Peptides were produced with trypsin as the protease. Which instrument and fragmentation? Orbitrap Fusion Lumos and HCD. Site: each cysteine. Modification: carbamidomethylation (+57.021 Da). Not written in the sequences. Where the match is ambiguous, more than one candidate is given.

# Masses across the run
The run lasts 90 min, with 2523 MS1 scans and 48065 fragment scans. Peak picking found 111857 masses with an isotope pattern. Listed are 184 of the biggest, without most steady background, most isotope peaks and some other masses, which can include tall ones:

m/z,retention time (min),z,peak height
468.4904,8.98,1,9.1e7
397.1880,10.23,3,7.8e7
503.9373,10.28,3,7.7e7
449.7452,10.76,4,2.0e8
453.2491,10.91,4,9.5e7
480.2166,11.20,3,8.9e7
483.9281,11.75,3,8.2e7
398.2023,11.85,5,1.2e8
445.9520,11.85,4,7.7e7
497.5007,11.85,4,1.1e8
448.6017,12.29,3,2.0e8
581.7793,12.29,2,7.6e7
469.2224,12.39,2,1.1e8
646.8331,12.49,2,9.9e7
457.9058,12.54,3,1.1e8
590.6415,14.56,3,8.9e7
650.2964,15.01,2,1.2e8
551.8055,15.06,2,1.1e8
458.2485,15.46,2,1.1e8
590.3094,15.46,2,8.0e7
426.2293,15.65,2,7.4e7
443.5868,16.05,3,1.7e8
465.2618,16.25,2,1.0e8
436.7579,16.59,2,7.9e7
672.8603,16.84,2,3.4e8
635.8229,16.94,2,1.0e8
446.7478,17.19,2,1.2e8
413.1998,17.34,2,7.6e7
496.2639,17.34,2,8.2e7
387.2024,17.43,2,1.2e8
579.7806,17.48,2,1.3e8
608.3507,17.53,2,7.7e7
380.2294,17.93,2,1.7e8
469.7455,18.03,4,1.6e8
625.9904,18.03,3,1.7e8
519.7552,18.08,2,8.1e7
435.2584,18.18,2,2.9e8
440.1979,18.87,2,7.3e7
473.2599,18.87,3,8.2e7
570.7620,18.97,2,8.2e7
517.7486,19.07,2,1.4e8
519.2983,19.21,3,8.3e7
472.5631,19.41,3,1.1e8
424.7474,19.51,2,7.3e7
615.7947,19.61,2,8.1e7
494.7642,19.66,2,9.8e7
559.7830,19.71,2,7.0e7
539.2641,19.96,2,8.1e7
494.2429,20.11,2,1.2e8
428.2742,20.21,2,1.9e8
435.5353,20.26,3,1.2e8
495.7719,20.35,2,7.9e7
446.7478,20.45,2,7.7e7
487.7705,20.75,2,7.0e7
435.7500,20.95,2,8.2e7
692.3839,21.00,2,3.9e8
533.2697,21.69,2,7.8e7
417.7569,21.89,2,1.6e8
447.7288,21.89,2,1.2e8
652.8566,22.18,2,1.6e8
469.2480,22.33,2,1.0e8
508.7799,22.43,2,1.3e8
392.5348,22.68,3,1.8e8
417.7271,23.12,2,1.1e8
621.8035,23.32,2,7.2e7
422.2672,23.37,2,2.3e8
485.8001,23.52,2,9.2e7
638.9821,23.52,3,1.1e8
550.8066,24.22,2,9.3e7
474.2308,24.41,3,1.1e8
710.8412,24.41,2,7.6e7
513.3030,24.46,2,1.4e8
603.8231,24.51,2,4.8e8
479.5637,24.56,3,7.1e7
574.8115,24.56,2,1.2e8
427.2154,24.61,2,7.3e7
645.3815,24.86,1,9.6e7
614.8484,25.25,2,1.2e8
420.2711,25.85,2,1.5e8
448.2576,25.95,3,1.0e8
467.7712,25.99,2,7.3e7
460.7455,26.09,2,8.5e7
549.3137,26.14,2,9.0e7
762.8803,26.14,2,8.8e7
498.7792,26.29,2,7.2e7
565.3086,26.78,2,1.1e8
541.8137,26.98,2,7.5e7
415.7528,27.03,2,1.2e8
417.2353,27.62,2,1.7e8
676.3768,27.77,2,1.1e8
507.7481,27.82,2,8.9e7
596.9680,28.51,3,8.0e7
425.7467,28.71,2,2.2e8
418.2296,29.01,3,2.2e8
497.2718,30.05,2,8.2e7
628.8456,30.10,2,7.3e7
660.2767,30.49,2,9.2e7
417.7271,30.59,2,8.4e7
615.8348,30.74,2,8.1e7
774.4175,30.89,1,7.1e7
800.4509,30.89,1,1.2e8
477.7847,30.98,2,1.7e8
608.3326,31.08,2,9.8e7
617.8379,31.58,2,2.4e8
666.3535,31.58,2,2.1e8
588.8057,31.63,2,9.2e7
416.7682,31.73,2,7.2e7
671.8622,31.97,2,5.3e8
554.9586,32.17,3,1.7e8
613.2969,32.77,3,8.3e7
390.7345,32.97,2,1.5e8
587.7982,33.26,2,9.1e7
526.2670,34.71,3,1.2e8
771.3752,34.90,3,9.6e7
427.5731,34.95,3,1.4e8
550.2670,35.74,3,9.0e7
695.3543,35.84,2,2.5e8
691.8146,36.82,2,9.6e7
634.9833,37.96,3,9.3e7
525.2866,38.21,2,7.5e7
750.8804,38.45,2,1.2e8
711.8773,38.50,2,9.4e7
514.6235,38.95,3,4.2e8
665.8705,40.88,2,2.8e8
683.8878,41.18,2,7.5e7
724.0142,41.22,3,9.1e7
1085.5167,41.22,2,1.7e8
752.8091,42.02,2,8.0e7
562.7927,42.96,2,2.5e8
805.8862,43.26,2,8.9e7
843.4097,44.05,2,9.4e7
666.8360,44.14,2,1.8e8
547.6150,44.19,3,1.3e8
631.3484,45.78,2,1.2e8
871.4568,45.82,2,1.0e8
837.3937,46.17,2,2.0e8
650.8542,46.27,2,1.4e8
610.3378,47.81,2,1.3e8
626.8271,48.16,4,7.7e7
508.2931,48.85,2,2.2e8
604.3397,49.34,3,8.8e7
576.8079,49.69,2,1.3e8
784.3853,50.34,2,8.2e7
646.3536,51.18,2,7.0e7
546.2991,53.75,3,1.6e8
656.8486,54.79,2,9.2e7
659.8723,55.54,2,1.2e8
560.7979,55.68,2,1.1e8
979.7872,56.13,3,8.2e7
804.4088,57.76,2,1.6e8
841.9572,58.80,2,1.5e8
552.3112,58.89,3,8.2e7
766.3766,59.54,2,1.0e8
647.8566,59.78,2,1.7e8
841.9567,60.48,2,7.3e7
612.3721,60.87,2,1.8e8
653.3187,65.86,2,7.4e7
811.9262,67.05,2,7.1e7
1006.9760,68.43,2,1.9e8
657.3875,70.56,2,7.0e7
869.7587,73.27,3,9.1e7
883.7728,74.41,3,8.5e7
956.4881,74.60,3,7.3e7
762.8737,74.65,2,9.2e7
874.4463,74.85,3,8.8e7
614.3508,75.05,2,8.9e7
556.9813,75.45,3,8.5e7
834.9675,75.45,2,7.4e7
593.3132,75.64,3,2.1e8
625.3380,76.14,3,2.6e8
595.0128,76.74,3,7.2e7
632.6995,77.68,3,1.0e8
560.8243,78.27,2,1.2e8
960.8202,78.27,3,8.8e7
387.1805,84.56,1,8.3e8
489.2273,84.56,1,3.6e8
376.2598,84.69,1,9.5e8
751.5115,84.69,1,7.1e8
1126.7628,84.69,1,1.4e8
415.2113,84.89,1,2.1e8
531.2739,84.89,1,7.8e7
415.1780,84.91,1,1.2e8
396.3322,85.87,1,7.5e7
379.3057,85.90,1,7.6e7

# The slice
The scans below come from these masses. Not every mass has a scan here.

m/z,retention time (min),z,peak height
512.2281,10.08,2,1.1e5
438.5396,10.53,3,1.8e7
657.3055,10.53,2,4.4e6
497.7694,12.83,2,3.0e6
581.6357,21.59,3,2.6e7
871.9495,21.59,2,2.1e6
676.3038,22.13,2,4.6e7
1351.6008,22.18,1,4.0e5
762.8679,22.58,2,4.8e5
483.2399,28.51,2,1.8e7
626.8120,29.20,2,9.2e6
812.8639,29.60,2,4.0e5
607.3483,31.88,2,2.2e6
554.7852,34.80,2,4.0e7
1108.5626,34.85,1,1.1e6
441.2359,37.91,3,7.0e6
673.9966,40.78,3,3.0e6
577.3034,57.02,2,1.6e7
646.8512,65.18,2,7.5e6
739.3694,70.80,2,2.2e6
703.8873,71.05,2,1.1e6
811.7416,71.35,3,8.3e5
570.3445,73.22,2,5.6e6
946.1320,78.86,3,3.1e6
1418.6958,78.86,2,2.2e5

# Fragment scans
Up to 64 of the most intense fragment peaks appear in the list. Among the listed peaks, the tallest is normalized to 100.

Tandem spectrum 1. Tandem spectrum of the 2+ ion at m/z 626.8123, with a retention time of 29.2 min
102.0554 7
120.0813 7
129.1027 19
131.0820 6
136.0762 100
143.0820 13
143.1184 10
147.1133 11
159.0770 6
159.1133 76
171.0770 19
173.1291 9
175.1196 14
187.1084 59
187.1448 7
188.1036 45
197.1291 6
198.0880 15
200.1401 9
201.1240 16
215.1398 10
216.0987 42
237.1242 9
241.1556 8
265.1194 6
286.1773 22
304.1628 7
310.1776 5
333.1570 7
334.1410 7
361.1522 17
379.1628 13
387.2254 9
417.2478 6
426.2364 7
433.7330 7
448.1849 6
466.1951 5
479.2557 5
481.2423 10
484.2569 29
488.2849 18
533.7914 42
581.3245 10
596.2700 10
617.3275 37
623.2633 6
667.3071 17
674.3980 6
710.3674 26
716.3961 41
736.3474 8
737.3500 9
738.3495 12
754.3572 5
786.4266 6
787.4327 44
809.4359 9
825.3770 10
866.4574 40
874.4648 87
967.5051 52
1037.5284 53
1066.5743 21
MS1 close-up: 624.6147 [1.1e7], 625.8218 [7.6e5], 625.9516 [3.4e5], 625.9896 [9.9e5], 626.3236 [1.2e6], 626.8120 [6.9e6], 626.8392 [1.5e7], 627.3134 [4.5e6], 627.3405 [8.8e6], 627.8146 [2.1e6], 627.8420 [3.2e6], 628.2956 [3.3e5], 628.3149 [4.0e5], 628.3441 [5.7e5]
Shortlist:
- NTYSAVEAIER [confident]
Peak identities:
136.08  immonium Y
874.46  y8
1037.53  y9
188.10  a2
787.43  y7
216.10  b2
716.40  y6
617.33  y5
488.28  y4
361.15  b3-H2O
198.09  b2-H2O
175.12  y1
379.16  b3
237.12  TY-CO internal
102.06  immonium E
304.16  y2
131.08  SA-CO internal
417.25  y3
159.08  SA internal
265.12  TY internal
448.18  b4-H2O
466.20  b4
Looks chimeric with: SVVTGVEMFRK, charge 2, m/z 626.84; its peaks: y1 147.11, b2 187.11, b3 286.18, b4 387.23, y4 581.32, y5 710.37, y6 809.44, y7 866.46, y8 967.51, y9 1066.57

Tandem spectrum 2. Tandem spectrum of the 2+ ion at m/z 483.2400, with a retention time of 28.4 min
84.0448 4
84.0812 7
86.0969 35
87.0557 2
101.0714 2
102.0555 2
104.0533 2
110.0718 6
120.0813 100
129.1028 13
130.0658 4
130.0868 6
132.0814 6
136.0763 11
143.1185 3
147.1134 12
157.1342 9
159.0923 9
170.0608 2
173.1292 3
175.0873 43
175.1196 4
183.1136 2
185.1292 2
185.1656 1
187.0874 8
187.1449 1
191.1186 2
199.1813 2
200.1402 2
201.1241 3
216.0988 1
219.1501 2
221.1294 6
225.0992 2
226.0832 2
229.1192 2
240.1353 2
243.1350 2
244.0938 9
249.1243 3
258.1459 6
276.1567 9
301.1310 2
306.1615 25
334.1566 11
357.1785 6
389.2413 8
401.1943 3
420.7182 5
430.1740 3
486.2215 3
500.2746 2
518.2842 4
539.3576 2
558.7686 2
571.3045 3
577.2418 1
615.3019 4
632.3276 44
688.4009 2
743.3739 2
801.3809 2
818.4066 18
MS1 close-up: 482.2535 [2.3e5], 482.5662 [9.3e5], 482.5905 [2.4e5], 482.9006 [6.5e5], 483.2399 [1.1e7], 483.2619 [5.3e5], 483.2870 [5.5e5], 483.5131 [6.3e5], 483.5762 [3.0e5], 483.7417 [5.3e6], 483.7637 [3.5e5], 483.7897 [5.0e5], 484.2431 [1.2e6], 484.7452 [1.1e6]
Shortlist:
- FWNEIEK [confident]
Peak identities:
120.08  immonium F
632.33  y5
86.10  immonium L/I
306.16  a2
818.41  y6
129.10  y1-H2O
147.11  y1
334.16  b2
276.16  y2
159.09  immonium W
244.09  NE internal
389.24  y3
84.08  immonium K-NH3
258.15  y2-H2O
130.09  y1-NH3
357.18  NEI internal
518.28  y4
615.30  y5-NH3
84.04  immonium E-H2O
430.17  WNE internal
401.19  y6-NH3++
486.22  NEIE internal
102.06  immonium E
87.06  immonium N
801.38  y6-NH3
301.13  WN internal
500.27  y4-H2O
226.08  NE-H2O internal
243.14  EI internal
216.10  NE-CO internal
577.24  b4

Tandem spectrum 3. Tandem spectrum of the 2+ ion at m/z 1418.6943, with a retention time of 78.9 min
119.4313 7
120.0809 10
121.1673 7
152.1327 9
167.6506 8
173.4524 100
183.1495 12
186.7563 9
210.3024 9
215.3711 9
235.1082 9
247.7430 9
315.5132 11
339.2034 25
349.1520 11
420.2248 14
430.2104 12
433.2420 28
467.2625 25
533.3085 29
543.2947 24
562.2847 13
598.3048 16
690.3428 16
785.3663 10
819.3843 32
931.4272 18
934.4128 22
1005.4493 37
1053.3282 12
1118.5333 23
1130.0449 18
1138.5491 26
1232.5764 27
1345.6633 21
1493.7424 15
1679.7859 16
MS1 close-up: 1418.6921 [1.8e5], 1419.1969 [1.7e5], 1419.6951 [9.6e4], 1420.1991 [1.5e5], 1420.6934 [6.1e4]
Shortlist:
- LGSFGVPLQQMGEFLNLADEQEGQTK [fairly confident]
Peak identities:
1005.45  y9
819.38  y7
433.24  y4
1232.58  y11
1138.55  y20++
467.26  PLQQ internal
339.20  PLQ internal
543.29  b6-H2O
1118.53  y10
934.41  y8
1345.66  y12
1130.04  y20-NH3++
690.34  y6
598.30  PLQQM internal
562.28  y5
349.15  GSFG internal
120.08  immonium F
235.11  SF internal

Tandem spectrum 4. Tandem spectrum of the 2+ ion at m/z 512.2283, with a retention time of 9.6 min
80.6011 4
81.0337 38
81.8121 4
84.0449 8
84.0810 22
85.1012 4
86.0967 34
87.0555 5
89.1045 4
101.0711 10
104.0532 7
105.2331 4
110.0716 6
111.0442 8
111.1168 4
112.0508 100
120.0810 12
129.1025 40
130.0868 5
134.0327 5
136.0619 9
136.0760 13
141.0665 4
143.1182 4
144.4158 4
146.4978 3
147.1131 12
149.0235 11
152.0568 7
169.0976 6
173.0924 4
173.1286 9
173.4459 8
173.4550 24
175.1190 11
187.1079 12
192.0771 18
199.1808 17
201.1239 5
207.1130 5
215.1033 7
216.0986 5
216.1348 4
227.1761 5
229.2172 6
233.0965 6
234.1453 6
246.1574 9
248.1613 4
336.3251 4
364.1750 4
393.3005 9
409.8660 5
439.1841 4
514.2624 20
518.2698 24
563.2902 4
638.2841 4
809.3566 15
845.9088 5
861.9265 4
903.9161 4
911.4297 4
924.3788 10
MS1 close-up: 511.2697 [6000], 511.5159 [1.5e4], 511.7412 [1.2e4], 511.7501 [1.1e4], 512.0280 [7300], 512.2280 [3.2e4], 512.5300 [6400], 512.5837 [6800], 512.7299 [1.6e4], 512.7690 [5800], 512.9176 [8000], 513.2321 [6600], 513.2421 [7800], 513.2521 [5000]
Shortlist:
- VDGNNYDAR [leaning]
Peak identities:
809.36  y7
136.08  immonium Y
187.11  a2
175.12  y1
924.38  y8
246.16  y2
215.10  b2
87.06  immonium N
638.28  y5

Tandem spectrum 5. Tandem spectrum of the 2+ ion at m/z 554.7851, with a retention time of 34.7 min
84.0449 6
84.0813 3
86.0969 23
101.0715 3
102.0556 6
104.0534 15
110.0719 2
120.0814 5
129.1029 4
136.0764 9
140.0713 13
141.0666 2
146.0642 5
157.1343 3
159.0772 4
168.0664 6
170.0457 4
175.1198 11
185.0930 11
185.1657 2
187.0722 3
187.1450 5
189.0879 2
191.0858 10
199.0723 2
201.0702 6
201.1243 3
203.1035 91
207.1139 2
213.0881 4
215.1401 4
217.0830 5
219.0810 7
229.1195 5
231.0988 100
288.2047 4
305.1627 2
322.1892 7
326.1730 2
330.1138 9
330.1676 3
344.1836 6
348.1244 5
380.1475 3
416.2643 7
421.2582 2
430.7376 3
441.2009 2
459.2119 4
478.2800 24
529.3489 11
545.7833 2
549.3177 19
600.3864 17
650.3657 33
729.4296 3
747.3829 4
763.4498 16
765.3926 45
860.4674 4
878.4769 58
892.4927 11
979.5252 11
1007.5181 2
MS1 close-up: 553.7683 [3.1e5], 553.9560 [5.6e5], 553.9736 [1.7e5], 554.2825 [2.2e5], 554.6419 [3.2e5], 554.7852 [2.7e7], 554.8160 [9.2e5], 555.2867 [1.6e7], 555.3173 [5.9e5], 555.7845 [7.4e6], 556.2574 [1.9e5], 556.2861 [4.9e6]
Shortlist:
- TELDTAGVFR [confident]
Peak identities:
231.10  b2
203.10  a2
878.48  y8
765.39  y7
650.37  y6
478.28  y4
86.10  immonium L/I
549.32  y5
175.12  y1
322.19  y2
102.06  immonium E
84.04  immonium E-H2O
344.18  b3
229.12  LD internal
120.08  immonium F
217.08  DT internal
213.09  b2-H2O
459.21  b4
860.47  y8-H2O
747.38  y7-H2O
430.74  y8-H2O++
201.12  LD-CO internal
330.17  LDT internal
545.78  prec-H2O++
421.26  y3
326.17  b3-H2O
189.09  DT-CO internal
441.20  b4-H2O
305.16  y2-NH3
199.07  DT-H2O internal
1007.52  y9

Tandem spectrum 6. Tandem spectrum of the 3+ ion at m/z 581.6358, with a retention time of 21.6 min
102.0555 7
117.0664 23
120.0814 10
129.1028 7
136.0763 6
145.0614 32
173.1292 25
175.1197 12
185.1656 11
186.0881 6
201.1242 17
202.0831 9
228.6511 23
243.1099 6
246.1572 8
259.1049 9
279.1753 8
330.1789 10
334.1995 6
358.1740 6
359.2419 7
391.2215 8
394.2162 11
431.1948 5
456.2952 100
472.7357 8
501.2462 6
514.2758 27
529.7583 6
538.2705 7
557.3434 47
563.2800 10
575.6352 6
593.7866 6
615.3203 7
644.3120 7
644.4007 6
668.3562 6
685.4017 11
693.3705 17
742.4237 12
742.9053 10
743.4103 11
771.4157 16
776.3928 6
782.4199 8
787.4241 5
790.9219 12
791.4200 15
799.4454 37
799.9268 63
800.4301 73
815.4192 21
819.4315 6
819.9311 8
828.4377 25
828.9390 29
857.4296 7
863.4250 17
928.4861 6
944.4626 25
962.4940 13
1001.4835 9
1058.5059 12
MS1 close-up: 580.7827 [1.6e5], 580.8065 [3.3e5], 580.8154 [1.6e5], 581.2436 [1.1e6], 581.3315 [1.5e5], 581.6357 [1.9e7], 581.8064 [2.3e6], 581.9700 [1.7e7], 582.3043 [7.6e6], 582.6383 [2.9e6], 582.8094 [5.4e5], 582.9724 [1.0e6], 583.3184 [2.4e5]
Shortlist:
- SGGGVRPGFEGGQTPLAR [confident]
Peak identities:
456.30  y4
800.43  y16++ isotope
799.93  y16++
557.34  y5
799.45  y8
145.06  b2
828.94  y17++ isotope
514.28  b6
828.44  y17++
944.46  b10
117.07  a2
228.65  y4++
815.42  b9
693.37  y13++
771.42  y15++
791.42  y16-NH3++
1058.51  b12
742.42  y7
175.12  y1
790.92  y16-H2O++
743.41  y14++ isotope
685.40  y6
120.08  immonium F
330.18  a5
742.91  y14++
202.08  b3
1001.48  b11
259.10  b4
391.22  y8-H2O++
819.93  y17-NH3++
782.42  y8-NH3
279.18  y5++
246.16  y2
472.74  b10++
359.24  y3
615.32  y12++
644.31  b14++
102.06  immonium E
358.17  b5
928.49  y9
243.11  GGQ internal
334.20  y6-H2O++
529.76  b12++
668.36  b8
186.09  GQ internal
501.25  b11++
575.64  prec-H2O+++
593.79  b13++
819.43  y17-H2O++
787.42  a9
431.19  PGFE internal

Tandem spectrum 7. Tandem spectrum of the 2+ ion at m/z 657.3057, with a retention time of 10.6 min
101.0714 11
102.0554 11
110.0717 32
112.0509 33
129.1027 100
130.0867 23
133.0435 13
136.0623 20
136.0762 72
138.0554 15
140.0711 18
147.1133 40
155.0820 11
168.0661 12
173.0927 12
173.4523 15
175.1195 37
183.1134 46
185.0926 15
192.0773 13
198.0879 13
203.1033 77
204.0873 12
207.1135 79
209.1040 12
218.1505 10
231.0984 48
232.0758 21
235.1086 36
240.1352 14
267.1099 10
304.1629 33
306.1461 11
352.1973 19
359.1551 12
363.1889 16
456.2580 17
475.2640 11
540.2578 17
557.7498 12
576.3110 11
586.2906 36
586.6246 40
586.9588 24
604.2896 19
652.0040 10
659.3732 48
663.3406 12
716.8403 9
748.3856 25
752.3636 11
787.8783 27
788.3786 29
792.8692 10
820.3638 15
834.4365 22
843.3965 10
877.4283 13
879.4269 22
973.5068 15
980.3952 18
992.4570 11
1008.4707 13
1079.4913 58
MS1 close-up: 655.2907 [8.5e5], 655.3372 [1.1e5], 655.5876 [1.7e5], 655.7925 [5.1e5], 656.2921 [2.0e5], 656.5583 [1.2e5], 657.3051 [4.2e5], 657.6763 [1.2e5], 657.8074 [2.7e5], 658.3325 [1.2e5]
Shortlist:
- AYAECESKLDK [fairly confident]
Peak identities:
129.10  y1-H2O
207.11  a2
136.08  immonium Y
147.11  y1
235.11  b2
130.09  y1-NH3
879.43  y7
540.26  y9++
1008.47  y8
133.04  immonium C(cam)
102.06  immonium E
306.15  b3

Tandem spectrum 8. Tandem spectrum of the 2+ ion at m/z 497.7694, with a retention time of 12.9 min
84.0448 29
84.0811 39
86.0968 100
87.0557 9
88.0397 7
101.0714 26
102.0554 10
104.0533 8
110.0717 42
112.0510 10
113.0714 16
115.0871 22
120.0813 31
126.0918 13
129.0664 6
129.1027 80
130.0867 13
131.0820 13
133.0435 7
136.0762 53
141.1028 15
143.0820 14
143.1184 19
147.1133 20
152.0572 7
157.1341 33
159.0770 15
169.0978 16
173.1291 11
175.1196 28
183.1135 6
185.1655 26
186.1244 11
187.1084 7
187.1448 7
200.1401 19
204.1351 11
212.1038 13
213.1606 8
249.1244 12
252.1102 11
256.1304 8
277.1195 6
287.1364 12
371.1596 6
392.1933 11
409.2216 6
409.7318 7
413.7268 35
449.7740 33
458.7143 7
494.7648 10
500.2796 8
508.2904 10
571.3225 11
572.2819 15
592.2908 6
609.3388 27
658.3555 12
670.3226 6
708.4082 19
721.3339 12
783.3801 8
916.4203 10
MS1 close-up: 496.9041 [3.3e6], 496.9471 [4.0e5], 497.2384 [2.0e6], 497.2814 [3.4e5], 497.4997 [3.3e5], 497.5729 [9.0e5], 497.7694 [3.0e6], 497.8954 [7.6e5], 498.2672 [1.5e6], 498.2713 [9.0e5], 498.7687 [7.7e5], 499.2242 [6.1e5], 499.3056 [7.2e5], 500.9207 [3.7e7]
Shortlist:
- TGQVTYAVR [confident]
Peak identities:
136.08  immonium Y
84.04  immonium Q-NH3
175.12  y1
609.34  y5
101.07  immonium Q
708.41  y6
159.08  b2
131.08  a2
287.14  b3
508.29  y4
409.73  y7-H2O++

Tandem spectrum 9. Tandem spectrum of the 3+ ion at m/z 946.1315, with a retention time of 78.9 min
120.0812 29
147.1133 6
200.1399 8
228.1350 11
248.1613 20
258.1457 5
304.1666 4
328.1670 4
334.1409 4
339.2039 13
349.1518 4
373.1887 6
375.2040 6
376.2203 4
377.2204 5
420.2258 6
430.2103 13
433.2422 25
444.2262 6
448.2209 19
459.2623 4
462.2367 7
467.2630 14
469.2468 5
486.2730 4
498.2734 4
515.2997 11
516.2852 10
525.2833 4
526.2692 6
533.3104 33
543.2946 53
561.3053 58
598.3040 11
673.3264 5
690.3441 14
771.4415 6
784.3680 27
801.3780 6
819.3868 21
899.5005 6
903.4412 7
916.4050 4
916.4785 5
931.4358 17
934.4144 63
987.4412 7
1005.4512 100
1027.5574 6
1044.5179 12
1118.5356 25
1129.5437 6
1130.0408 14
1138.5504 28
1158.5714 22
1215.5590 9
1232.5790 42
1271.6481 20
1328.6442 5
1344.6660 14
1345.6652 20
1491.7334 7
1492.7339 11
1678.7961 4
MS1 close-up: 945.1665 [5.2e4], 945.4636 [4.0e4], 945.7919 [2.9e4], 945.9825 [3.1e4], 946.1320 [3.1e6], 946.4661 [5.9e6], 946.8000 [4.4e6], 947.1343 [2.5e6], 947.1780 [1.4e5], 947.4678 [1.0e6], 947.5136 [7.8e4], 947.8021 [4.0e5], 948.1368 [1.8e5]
The same neutral mass as scan 3, in a different charge state and at about the same time. Recurring here: that scan's y6, y7, y8, y9, y10, y11, y12 and y20++.
Shortlist:
- LGSFGVPLQQMGEFLNLADEQEGQTK [confident]
Peak identities:
1005.45  y9
934.41  y8
561.31  b6
543.29  b6-H2O
1232.58  y11
533.31  a6
120.08  immonium F
1138.55  y20++
433.24  y4
1118.54  y10
819.39  y7
1345.67  y12
248.16  y2
1130.04  y20-NH3++
467.26  PLQQ internal
690.34  y6
1344.67  b13
339.20  PLQ internal
228.14  LN internal
598.30  PLQQM internal
1492.73  y13
1215.56  y11-NH3
200.14  LN-CO internal
1491.73  b14
462.24  b5
987.44  y9-H2O
147.11  y1
801.38  y7-H2O
771.44  b8
899.50  b9
1027.56  b10
444.23  b5-H2O
375.20  FLN internal
1129.54  y20-H2O++
258.15  b3
1328.64  y12-NH3
916.41  y8-H2O
376.22  y3
1678.80  y15
349.15  GSFG internal
304.17  FGV internal
334.14  GEF internal

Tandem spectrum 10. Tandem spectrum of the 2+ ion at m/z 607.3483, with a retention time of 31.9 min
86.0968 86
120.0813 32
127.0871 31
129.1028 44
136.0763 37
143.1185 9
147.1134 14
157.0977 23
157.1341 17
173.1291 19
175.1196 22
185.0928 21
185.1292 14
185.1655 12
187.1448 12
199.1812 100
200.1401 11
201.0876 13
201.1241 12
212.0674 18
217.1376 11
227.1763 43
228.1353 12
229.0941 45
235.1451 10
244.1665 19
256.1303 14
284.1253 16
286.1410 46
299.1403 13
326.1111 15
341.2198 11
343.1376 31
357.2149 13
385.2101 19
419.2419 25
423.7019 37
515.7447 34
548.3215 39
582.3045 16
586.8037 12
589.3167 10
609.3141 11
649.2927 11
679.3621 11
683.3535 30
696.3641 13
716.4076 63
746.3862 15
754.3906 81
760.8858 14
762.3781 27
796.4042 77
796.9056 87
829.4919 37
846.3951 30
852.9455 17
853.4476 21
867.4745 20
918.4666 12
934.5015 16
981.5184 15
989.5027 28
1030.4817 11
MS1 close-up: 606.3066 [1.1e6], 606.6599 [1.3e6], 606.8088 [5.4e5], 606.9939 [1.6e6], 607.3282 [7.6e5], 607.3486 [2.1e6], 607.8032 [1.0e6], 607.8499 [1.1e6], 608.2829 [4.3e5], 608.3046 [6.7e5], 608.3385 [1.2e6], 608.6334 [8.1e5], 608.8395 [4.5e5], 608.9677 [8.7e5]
Shortlist: unassigned

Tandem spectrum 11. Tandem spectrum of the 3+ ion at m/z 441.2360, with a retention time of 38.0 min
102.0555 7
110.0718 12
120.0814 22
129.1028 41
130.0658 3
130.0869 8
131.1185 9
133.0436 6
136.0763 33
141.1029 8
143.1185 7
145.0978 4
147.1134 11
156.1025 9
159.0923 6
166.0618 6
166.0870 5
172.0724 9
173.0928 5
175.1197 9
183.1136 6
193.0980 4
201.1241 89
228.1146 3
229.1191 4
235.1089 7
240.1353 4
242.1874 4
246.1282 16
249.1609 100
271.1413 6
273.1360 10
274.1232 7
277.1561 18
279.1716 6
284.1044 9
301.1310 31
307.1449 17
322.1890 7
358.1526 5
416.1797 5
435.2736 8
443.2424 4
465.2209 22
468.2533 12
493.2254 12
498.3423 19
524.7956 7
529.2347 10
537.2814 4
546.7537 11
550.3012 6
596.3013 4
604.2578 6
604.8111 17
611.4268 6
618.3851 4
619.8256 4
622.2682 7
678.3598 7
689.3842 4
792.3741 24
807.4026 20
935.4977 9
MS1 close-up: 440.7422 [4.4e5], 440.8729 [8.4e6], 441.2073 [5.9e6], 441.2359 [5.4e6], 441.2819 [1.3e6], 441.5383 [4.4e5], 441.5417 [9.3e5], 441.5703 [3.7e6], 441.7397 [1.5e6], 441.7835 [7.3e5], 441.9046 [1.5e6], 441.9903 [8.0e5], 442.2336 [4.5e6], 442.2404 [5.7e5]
Shortlist:
- LCLKEQDIFR [confident]
Peak identities:
120.08  immonium F
807.40  y6
604.81  y9++
246.13  a2
468.25  y7++
935.50  y7
175.12  y1
435.27  y3
678.36  y5
524.80  y8++
322.19  y2
274.12  b2
102.06  immonium E
133.04  immonium C(cam)
550.30  y4
596.30  y9-NH3++

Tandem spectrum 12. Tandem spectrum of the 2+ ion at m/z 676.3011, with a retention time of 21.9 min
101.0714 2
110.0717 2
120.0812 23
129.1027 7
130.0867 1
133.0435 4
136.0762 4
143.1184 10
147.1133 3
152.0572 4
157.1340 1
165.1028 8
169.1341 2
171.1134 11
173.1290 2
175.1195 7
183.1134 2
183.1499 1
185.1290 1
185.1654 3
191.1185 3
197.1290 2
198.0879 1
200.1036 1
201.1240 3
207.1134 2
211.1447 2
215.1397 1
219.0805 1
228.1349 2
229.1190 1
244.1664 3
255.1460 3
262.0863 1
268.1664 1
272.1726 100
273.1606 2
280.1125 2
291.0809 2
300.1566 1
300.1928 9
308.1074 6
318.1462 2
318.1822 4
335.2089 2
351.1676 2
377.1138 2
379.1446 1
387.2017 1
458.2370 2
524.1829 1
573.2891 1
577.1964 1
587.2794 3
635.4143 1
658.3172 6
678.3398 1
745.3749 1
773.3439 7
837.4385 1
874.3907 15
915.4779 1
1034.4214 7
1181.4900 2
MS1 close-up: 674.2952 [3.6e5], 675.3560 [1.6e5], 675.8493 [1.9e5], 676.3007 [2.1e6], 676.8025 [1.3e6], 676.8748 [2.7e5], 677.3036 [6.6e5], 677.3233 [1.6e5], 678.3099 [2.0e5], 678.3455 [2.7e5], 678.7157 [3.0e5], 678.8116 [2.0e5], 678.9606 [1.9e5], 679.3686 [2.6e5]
Shortlist:
- VAFCTDAEADPR [confident]
Peak identities:
272.17  y2
120.08  immonium F
874.39  y8
171.11  b2
143.12  a2
773.34  y7
1034.42  y9
175.12  y1
308.11  FC internal
658.32  y6
133.04  immonium C(cam)
318.18  b3
587.28  y5
255.15  y2-NH3
1181.49  y10
377.11  CTD internal
458.24  y4
280.11  FC-CO internal
262.09  CT internal
387.20  y3
524.18  FCTD internal
379.14  AFC internal

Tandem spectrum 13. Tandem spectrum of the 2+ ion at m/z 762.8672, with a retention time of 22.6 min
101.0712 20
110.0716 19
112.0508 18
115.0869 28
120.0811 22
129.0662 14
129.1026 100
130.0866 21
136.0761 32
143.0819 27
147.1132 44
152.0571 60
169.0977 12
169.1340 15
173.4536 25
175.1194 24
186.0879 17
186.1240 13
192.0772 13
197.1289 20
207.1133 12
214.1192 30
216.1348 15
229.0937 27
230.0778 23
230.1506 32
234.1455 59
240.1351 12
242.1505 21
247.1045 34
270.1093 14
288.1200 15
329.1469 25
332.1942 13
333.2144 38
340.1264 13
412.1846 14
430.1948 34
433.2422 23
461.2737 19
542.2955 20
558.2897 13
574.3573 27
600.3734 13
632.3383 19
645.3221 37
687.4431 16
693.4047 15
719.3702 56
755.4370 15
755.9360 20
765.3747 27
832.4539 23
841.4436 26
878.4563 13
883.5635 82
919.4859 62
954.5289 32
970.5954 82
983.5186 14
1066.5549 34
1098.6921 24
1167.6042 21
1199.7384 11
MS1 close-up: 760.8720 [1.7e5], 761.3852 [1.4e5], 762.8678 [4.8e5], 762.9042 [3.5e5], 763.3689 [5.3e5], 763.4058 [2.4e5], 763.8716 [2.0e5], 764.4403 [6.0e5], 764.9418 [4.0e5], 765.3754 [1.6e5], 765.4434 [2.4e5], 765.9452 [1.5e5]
Shortlist:
- GDGQTFSISAQTNAK [confident]
Peak identities:
129.10  y1-H2O
919.49  y9
719.37  y7
147.11  y1
1066.55  y10
433.24  y4
832.45  y8
230.08  b3
120.08  immonium F
1167.60  y11
130.09  y1-NH3
101.07  immonium Q
632.34  y6
340.13  b4-H2O
332.19  y3

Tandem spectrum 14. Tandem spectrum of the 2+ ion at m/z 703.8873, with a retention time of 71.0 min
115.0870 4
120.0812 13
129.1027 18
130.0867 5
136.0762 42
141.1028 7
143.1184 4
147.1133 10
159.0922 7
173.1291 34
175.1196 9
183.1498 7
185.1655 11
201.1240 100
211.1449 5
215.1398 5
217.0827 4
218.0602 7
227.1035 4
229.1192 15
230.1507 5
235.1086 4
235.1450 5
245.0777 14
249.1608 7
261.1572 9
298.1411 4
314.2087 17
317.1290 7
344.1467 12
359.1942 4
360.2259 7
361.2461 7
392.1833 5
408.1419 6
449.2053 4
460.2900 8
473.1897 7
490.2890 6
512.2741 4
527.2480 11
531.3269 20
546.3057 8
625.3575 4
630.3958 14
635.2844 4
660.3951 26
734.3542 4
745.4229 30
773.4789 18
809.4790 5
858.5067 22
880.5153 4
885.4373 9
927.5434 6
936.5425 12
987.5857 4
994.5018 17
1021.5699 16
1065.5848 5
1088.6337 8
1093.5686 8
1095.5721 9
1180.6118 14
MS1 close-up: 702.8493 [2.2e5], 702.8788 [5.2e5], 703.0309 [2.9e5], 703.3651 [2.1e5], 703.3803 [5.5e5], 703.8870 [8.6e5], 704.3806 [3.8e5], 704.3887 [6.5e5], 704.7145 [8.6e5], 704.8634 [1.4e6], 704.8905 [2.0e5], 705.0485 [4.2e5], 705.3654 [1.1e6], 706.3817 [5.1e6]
Shortlist:
- SLLVGDYLWVNK [confident]
Peak identities:
201.12  b2
136.08  immonium Y
173.13  a2
129.10  y1-H2O
314.21  b3
994.50  y8
147.11  y1
261.16  y2
546.31  y4
1093.57  y9
360.23  y3
159.09  immonium W
130.09  y1-NH3
392.18  DYL internal
449.21  GDYL internal
Looks chimeric with: DIDEYLGLETLK, charge 2, m/z 704.86; its peaks: b2 229.12, b3 344.15, y3 361.25, b4 473.19, y4 490.29, y6 660.40, y7 773.48, y8 936.54, y9 1065.58, y10 1180.61

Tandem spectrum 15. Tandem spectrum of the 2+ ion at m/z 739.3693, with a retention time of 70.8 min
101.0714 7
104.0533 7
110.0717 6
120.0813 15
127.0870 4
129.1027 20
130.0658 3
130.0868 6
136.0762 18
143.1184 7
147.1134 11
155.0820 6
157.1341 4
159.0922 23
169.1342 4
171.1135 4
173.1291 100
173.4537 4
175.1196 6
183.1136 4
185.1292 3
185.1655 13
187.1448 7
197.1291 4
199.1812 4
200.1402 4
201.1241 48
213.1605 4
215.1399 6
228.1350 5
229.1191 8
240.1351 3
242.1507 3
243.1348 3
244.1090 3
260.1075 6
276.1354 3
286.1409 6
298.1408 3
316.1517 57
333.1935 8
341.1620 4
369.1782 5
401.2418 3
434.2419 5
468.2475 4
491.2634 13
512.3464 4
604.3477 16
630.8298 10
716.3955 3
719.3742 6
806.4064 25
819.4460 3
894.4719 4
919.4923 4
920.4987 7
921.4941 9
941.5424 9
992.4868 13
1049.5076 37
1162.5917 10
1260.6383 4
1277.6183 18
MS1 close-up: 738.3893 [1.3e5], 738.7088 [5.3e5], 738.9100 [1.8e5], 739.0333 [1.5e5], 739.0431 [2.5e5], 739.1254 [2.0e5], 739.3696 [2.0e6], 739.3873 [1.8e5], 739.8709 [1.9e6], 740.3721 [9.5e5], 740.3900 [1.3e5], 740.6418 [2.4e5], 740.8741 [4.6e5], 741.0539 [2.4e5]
Shortlist:
- TVDLGWSDLGTWK [confident]
Peak identities:
173.13  a2
316.15  b3
201.12  b2
1049.51  y9
806.41  y7
159.09  immonium W
129.10  y1-H2O
1277.62  y11
604.35  y5
992.49  y8
491.26  y4
147.11  y1
1162.59  y10
333.19  y2
229.12  DL internal
143.12  LG-CO internal
130.09  y1-NH3
719.37  y6
286.14  DLG internal
434.24  y3
468.25  b5-H2O
171.11  LG internal
183.11  b2-H2O
298.14  b3-H2O
244.11  GW internal

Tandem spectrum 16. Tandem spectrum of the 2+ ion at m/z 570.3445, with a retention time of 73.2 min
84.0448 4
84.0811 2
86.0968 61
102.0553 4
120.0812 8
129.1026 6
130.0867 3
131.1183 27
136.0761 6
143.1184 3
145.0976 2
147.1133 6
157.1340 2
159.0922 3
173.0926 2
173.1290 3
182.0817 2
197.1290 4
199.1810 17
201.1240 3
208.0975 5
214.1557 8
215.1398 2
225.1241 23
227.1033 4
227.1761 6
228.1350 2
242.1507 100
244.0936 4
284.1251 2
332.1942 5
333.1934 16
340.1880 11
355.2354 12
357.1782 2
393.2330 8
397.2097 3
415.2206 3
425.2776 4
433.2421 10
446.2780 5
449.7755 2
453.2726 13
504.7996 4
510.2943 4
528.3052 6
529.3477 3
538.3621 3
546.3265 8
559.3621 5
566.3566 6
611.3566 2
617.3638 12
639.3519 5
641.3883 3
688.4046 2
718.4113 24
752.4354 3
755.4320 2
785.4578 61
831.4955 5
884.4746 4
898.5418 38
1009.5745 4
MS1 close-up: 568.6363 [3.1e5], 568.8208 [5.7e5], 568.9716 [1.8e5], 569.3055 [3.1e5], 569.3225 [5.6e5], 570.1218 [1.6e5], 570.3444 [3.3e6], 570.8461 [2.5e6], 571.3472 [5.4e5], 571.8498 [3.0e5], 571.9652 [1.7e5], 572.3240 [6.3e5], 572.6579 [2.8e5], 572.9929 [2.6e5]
Shortlist:
- LQLPELIWK [confident]
Peak identities:
242.15  b2
86.10  immonium L/I
785.46  y6
898.54  y7
225.12  b2-NH3
199.18  LI-CO internal
333.19  y2
453.27  LPEL internal
355.24  b3
340.19  LPE internal
393.23  y6++
214.16  a2
227.18  LI internal
147.11  y1
129.10  y1-H2O
446.28  y3
559.36  y4
639.35  PELIW internal
102.06  immonium E
1009.57  y8-NH3
504.80  y8-H2O++
84.04  immonium E-H2O
227.10  PE internal
159.09  immonium W
130.09  y1-NH3
449.78  y7++
688.40  y5
84.08  immonium K-NH3

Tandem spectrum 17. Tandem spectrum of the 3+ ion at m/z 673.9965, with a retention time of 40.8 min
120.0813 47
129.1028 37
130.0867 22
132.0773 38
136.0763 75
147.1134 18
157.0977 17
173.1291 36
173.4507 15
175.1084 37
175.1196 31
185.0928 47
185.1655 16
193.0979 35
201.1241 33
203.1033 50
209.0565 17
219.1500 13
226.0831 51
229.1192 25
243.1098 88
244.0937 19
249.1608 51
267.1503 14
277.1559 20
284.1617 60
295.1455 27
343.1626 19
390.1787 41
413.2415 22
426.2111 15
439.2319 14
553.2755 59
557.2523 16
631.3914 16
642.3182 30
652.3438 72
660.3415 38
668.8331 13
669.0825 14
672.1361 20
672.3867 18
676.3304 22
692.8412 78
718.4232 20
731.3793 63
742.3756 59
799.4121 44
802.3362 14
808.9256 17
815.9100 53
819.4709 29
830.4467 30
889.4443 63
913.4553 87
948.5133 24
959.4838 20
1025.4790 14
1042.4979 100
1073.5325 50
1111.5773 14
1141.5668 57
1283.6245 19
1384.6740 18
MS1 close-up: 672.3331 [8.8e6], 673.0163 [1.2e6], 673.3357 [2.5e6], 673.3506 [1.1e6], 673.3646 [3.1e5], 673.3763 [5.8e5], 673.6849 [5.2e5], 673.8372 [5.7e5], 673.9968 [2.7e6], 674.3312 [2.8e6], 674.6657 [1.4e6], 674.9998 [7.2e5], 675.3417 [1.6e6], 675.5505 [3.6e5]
Shortlist:
- NQFFVTGDYETSSGALKR [confident]
Peak identities:
243.11  b2
692.84  y13++
136.08  immonium Y
889.44  y16++
742.38  y14++
815.91  y15++
226.08  b2-NH3
120.08  immonium F
390.18  b3
175.12  y1
642.32  y12++
819.47  y8
948.51  y9
718.42  y7
1283.62  y12
1384.67  y13
631.39  y6
1111.58  y10

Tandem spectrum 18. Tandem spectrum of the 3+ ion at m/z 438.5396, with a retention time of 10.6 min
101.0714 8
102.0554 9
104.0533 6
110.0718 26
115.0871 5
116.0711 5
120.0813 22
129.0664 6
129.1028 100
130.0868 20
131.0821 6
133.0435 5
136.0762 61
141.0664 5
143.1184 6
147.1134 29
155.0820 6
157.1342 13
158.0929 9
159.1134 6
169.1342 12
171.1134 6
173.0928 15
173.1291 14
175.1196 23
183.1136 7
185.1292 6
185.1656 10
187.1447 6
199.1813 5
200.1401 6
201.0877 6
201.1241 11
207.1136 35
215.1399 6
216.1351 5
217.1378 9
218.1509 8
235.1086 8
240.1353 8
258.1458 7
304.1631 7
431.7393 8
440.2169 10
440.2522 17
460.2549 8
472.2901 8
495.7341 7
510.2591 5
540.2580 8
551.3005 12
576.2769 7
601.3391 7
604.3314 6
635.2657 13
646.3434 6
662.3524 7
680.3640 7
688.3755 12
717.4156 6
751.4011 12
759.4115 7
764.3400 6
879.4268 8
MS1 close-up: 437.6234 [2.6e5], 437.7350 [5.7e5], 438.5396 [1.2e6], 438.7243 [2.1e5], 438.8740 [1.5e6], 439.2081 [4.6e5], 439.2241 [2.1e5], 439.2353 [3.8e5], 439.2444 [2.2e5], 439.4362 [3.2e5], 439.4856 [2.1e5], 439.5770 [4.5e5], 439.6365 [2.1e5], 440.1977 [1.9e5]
Same neutral mass as scan 7, in a different charge state and at about the same time. Shared peaks include that scan's b2, y1, y7 and y9++.
Shortlist:
- AYAECESKLDK [fairly confident]
Peak identities:
129.10  y1-H2O
136.08  immonium Y
207.11  a2
147.11  y1
130.09  y1-NH3
440.22  y7++
102.06  immonium E
879.43  y7
540.26  y9++
235.11  b2
495.73  y8-H2O++
133.04  immonium C(cam)

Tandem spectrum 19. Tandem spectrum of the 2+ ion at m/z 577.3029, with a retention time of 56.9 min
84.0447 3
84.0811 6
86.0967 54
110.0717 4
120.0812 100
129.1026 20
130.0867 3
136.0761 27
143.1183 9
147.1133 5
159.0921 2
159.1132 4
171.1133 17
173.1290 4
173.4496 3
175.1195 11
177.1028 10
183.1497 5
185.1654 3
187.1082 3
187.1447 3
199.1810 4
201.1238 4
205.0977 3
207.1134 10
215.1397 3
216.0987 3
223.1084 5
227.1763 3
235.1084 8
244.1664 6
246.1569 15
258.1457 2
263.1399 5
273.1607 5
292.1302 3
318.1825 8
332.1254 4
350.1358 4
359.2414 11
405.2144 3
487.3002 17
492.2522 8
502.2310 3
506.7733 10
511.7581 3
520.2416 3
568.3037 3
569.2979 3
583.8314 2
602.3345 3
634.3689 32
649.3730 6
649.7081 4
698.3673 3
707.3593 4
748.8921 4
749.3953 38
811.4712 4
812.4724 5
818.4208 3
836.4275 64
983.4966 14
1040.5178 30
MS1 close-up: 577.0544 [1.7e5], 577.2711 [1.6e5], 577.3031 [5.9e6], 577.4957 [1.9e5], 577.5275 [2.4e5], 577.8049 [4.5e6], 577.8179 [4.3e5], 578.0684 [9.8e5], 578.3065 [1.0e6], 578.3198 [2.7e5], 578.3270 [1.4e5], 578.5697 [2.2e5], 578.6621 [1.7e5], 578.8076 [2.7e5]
Shortlist:
- LGFSDFQIAR [confident]
Peak identities:
120.08  immonium F
836.43  y7
86.10  immonium L/I
749.40  y6
634.37  y5
1040.52  y9
171.11  b2
487.30  y4
246.16  y2
983.50  y8
359.24  y3
175.12  y1
207.11  FS-CO internal
177.10  GF-CO internal
143.12  a2
492.25  y8++
235.11  FS internal
318.18  b3
350.14  FSD internal
332.13  FSD-H2O internal
205.10  GF internal
511.76  y9-H2O++
292.13  GFS internal
818.42  y7-H2O
568.30  prec-H2O++
502.23  b5-H2O
84.04  immonium Q-NH3
520.24  b5
405.21  b4

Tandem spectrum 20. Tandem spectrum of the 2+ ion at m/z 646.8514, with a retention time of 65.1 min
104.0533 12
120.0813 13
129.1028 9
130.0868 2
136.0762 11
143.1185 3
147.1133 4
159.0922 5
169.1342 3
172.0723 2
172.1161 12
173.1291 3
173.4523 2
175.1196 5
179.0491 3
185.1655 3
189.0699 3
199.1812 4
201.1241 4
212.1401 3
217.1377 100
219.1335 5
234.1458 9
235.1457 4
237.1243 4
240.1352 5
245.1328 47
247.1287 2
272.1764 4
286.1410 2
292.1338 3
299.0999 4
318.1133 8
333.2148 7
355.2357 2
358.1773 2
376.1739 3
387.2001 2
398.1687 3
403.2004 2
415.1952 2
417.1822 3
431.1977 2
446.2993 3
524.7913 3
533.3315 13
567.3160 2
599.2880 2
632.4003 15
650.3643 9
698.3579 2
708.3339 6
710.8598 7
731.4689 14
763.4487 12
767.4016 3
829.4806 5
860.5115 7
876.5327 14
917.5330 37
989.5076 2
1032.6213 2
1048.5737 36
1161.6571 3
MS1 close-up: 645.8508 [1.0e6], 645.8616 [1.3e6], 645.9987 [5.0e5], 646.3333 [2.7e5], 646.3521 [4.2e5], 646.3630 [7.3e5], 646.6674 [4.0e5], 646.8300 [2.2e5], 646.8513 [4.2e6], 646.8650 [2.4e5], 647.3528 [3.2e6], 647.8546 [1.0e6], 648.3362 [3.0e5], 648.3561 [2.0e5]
Shortlist:
- MLMGEVVSIVSK [confident]
Peak identities:
217.14  a2
245.13  b2
917.53  y9
1048.57  y10
632.40  y6
731.47  y7
533.33  y5
104.05  immonium M
234.15  y2
129.10  y1-H2O
318.11  MGE internal
333.21  y3
860.51  y8
201.12  SI internal
147.11  y1
376.17  b3
524.79  y10++
417.18  MGEV internal
1161.66  y11
446.30  y4
189.07  MG internal
173.13  SI-CO internal
286.14  GEV internal
431.20  LMGE internal
130.09  y1-NH3

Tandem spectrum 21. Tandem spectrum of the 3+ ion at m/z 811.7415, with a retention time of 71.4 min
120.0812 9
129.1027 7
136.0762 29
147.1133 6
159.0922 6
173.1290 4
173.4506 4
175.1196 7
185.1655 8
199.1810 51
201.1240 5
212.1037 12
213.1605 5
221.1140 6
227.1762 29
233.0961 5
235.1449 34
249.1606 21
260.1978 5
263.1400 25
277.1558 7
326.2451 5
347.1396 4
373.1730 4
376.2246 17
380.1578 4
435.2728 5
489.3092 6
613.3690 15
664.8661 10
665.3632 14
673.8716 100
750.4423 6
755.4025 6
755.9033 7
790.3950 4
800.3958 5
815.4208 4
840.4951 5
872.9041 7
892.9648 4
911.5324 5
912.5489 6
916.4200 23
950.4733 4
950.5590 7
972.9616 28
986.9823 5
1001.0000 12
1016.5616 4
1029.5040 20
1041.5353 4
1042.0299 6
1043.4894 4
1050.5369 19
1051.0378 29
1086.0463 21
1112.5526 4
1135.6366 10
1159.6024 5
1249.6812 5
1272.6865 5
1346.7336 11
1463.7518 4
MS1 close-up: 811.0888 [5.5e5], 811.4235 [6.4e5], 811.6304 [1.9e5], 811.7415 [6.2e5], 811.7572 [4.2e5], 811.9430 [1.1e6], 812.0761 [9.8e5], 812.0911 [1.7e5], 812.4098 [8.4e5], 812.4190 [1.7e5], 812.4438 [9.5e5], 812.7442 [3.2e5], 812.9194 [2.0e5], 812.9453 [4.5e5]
Shortlist:
- YVIILSGDQICKQDYSDFLR [fairly confident]
Peak identities:
235.14  a2
136.08  immonium Y
972.96  y16++
263.14  b2
916.42  y15++
1086.05  y18++
1029.50  y17++
376.22  b3
120.08  immonium F
175.12  y1
872.90  y14++
489.31  b4
326.25  VII internal
800.40  y6
435.27  y3
1043.49  y8
373.17  LSGD internal
Looks chimeric with: LYPNGGASIFTIELK, charge 2, m/z 811.94; its peaks: y1 147.11, y2 260.20, b2 277.16, y6 750.44, y8 950.56, y11 1135.64, y12 1249.68, y13 1346.73

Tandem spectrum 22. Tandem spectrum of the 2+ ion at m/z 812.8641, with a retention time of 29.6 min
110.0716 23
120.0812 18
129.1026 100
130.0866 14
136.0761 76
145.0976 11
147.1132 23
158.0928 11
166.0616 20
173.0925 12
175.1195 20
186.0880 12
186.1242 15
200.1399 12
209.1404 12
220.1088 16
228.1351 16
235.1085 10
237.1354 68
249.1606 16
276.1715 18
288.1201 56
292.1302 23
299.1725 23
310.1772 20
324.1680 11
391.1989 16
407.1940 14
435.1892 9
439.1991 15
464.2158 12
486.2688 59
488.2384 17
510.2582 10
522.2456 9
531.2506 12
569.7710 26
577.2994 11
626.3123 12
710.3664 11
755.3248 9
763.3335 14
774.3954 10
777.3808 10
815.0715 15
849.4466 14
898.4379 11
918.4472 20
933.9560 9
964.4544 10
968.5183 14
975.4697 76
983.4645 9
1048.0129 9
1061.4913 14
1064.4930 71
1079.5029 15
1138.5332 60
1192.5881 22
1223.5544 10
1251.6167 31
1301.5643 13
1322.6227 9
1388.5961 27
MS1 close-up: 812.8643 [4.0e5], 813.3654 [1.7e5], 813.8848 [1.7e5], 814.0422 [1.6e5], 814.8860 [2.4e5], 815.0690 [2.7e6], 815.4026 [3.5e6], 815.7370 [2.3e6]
Shortlist:
- VHSSCATGDIFGSMR [fairly confident]
Peak identities:
237.14  b2
1388.60  y13
110.07  immonium H
175.12  y1
120.08  immonium F
763.33  y14++
1301.56  y12
209.14  a2
324.17  b3
158.09  y1-NH3
710.37  y6
983.46  y9

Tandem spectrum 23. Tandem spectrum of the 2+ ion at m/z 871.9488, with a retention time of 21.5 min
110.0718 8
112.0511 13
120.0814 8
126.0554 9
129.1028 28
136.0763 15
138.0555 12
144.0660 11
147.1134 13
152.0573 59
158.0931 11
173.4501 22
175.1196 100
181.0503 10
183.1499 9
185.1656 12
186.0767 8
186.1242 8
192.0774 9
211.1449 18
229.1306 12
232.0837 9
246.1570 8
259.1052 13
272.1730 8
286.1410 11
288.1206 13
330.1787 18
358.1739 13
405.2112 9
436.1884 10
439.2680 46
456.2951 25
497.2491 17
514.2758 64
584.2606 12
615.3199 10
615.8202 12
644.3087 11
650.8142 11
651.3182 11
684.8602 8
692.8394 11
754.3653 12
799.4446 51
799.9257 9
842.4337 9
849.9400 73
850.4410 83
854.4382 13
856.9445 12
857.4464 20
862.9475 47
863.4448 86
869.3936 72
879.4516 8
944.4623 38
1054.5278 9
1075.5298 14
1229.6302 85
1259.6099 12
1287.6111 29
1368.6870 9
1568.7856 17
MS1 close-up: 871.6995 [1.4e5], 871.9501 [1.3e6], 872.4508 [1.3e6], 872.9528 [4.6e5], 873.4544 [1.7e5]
Same neutral mass as scan 6, at another charge and at about the same time. The peaks in common include scan 6's b10, b14++, y1, y2, y4, y8, y12++ and y16++.
Shortlist:
- SGGGVRPGFEGGQTPLAR [confident]
Peak identities:
175.12  y1
863.44  prec-NH3++
1229.63  y12
514.28  b6
799.44  y8
862.95  prec-H2O++
439.27  y4-NH3
944.46  b10
1287.61  b14
456.30  y4
330.18  a5
211.14  PL internal
497.25  b6-NH3
1568.79  b17
358.17  b5
259.11  b4
615.82  y12++ isotope
229.13  y2-NH3
1259.61  a14
692.84  b15++
651.32  b8-NH3
644.31  b14++
158.09  y1-NH3
615.32  y12++
183.15  PL-CO internal
799.93  y16++
120.08  immonium F
684.86  y13-NH3++
246.16  y2

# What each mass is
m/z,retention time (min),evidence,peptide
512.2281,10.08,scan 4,VDGNNYDAR (uncertain)
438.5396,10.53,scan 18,AYAECESKLDK
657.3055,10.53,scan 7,AYAECESKLDK
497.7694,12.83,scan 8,TGQVTYAVR
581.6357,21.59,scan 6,SGGGVRPGFEGGQTPLAR
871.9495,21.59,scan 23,SGGGVRPGFEGGQTPLAR
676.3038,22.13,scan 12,VAFCTDAEADPR
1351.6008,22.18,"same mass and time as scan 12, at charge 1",VAFCTDAEADPR
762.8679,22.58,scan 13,GDGQTFSISAQTNAK
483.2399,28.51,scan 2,FWNEIEK
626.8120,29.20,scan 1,NTYSAVEAIER
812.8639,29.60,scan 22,VHSSCATGDIFGSMR
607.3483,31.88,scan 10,unassigned
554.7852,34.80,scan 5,TELDTAGVFR
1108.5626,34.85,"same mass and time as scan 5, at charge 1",TELDTAGVFR
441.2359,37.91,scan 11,LCLKEQDIFR
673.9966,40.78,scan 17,NQFFVTGDYETSSGALKR
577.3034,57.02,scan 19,LGFSDFQIAR
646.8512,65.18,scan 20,MLMGEVVSIVSK
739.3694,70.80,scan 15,TVDLGWSDLGTWK
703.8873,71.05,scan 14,SLLVGDYLWVNK
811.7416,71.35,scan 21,YVIILSGDQICKQDYSDFLR
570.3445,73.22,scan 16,LQLPELIWK
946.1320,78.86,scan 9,LGSFGVPLQQMGEFLNLADEQEGQTK
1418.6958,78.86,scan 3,LGSFGVPLQQMGEFLNLADEQEGQTK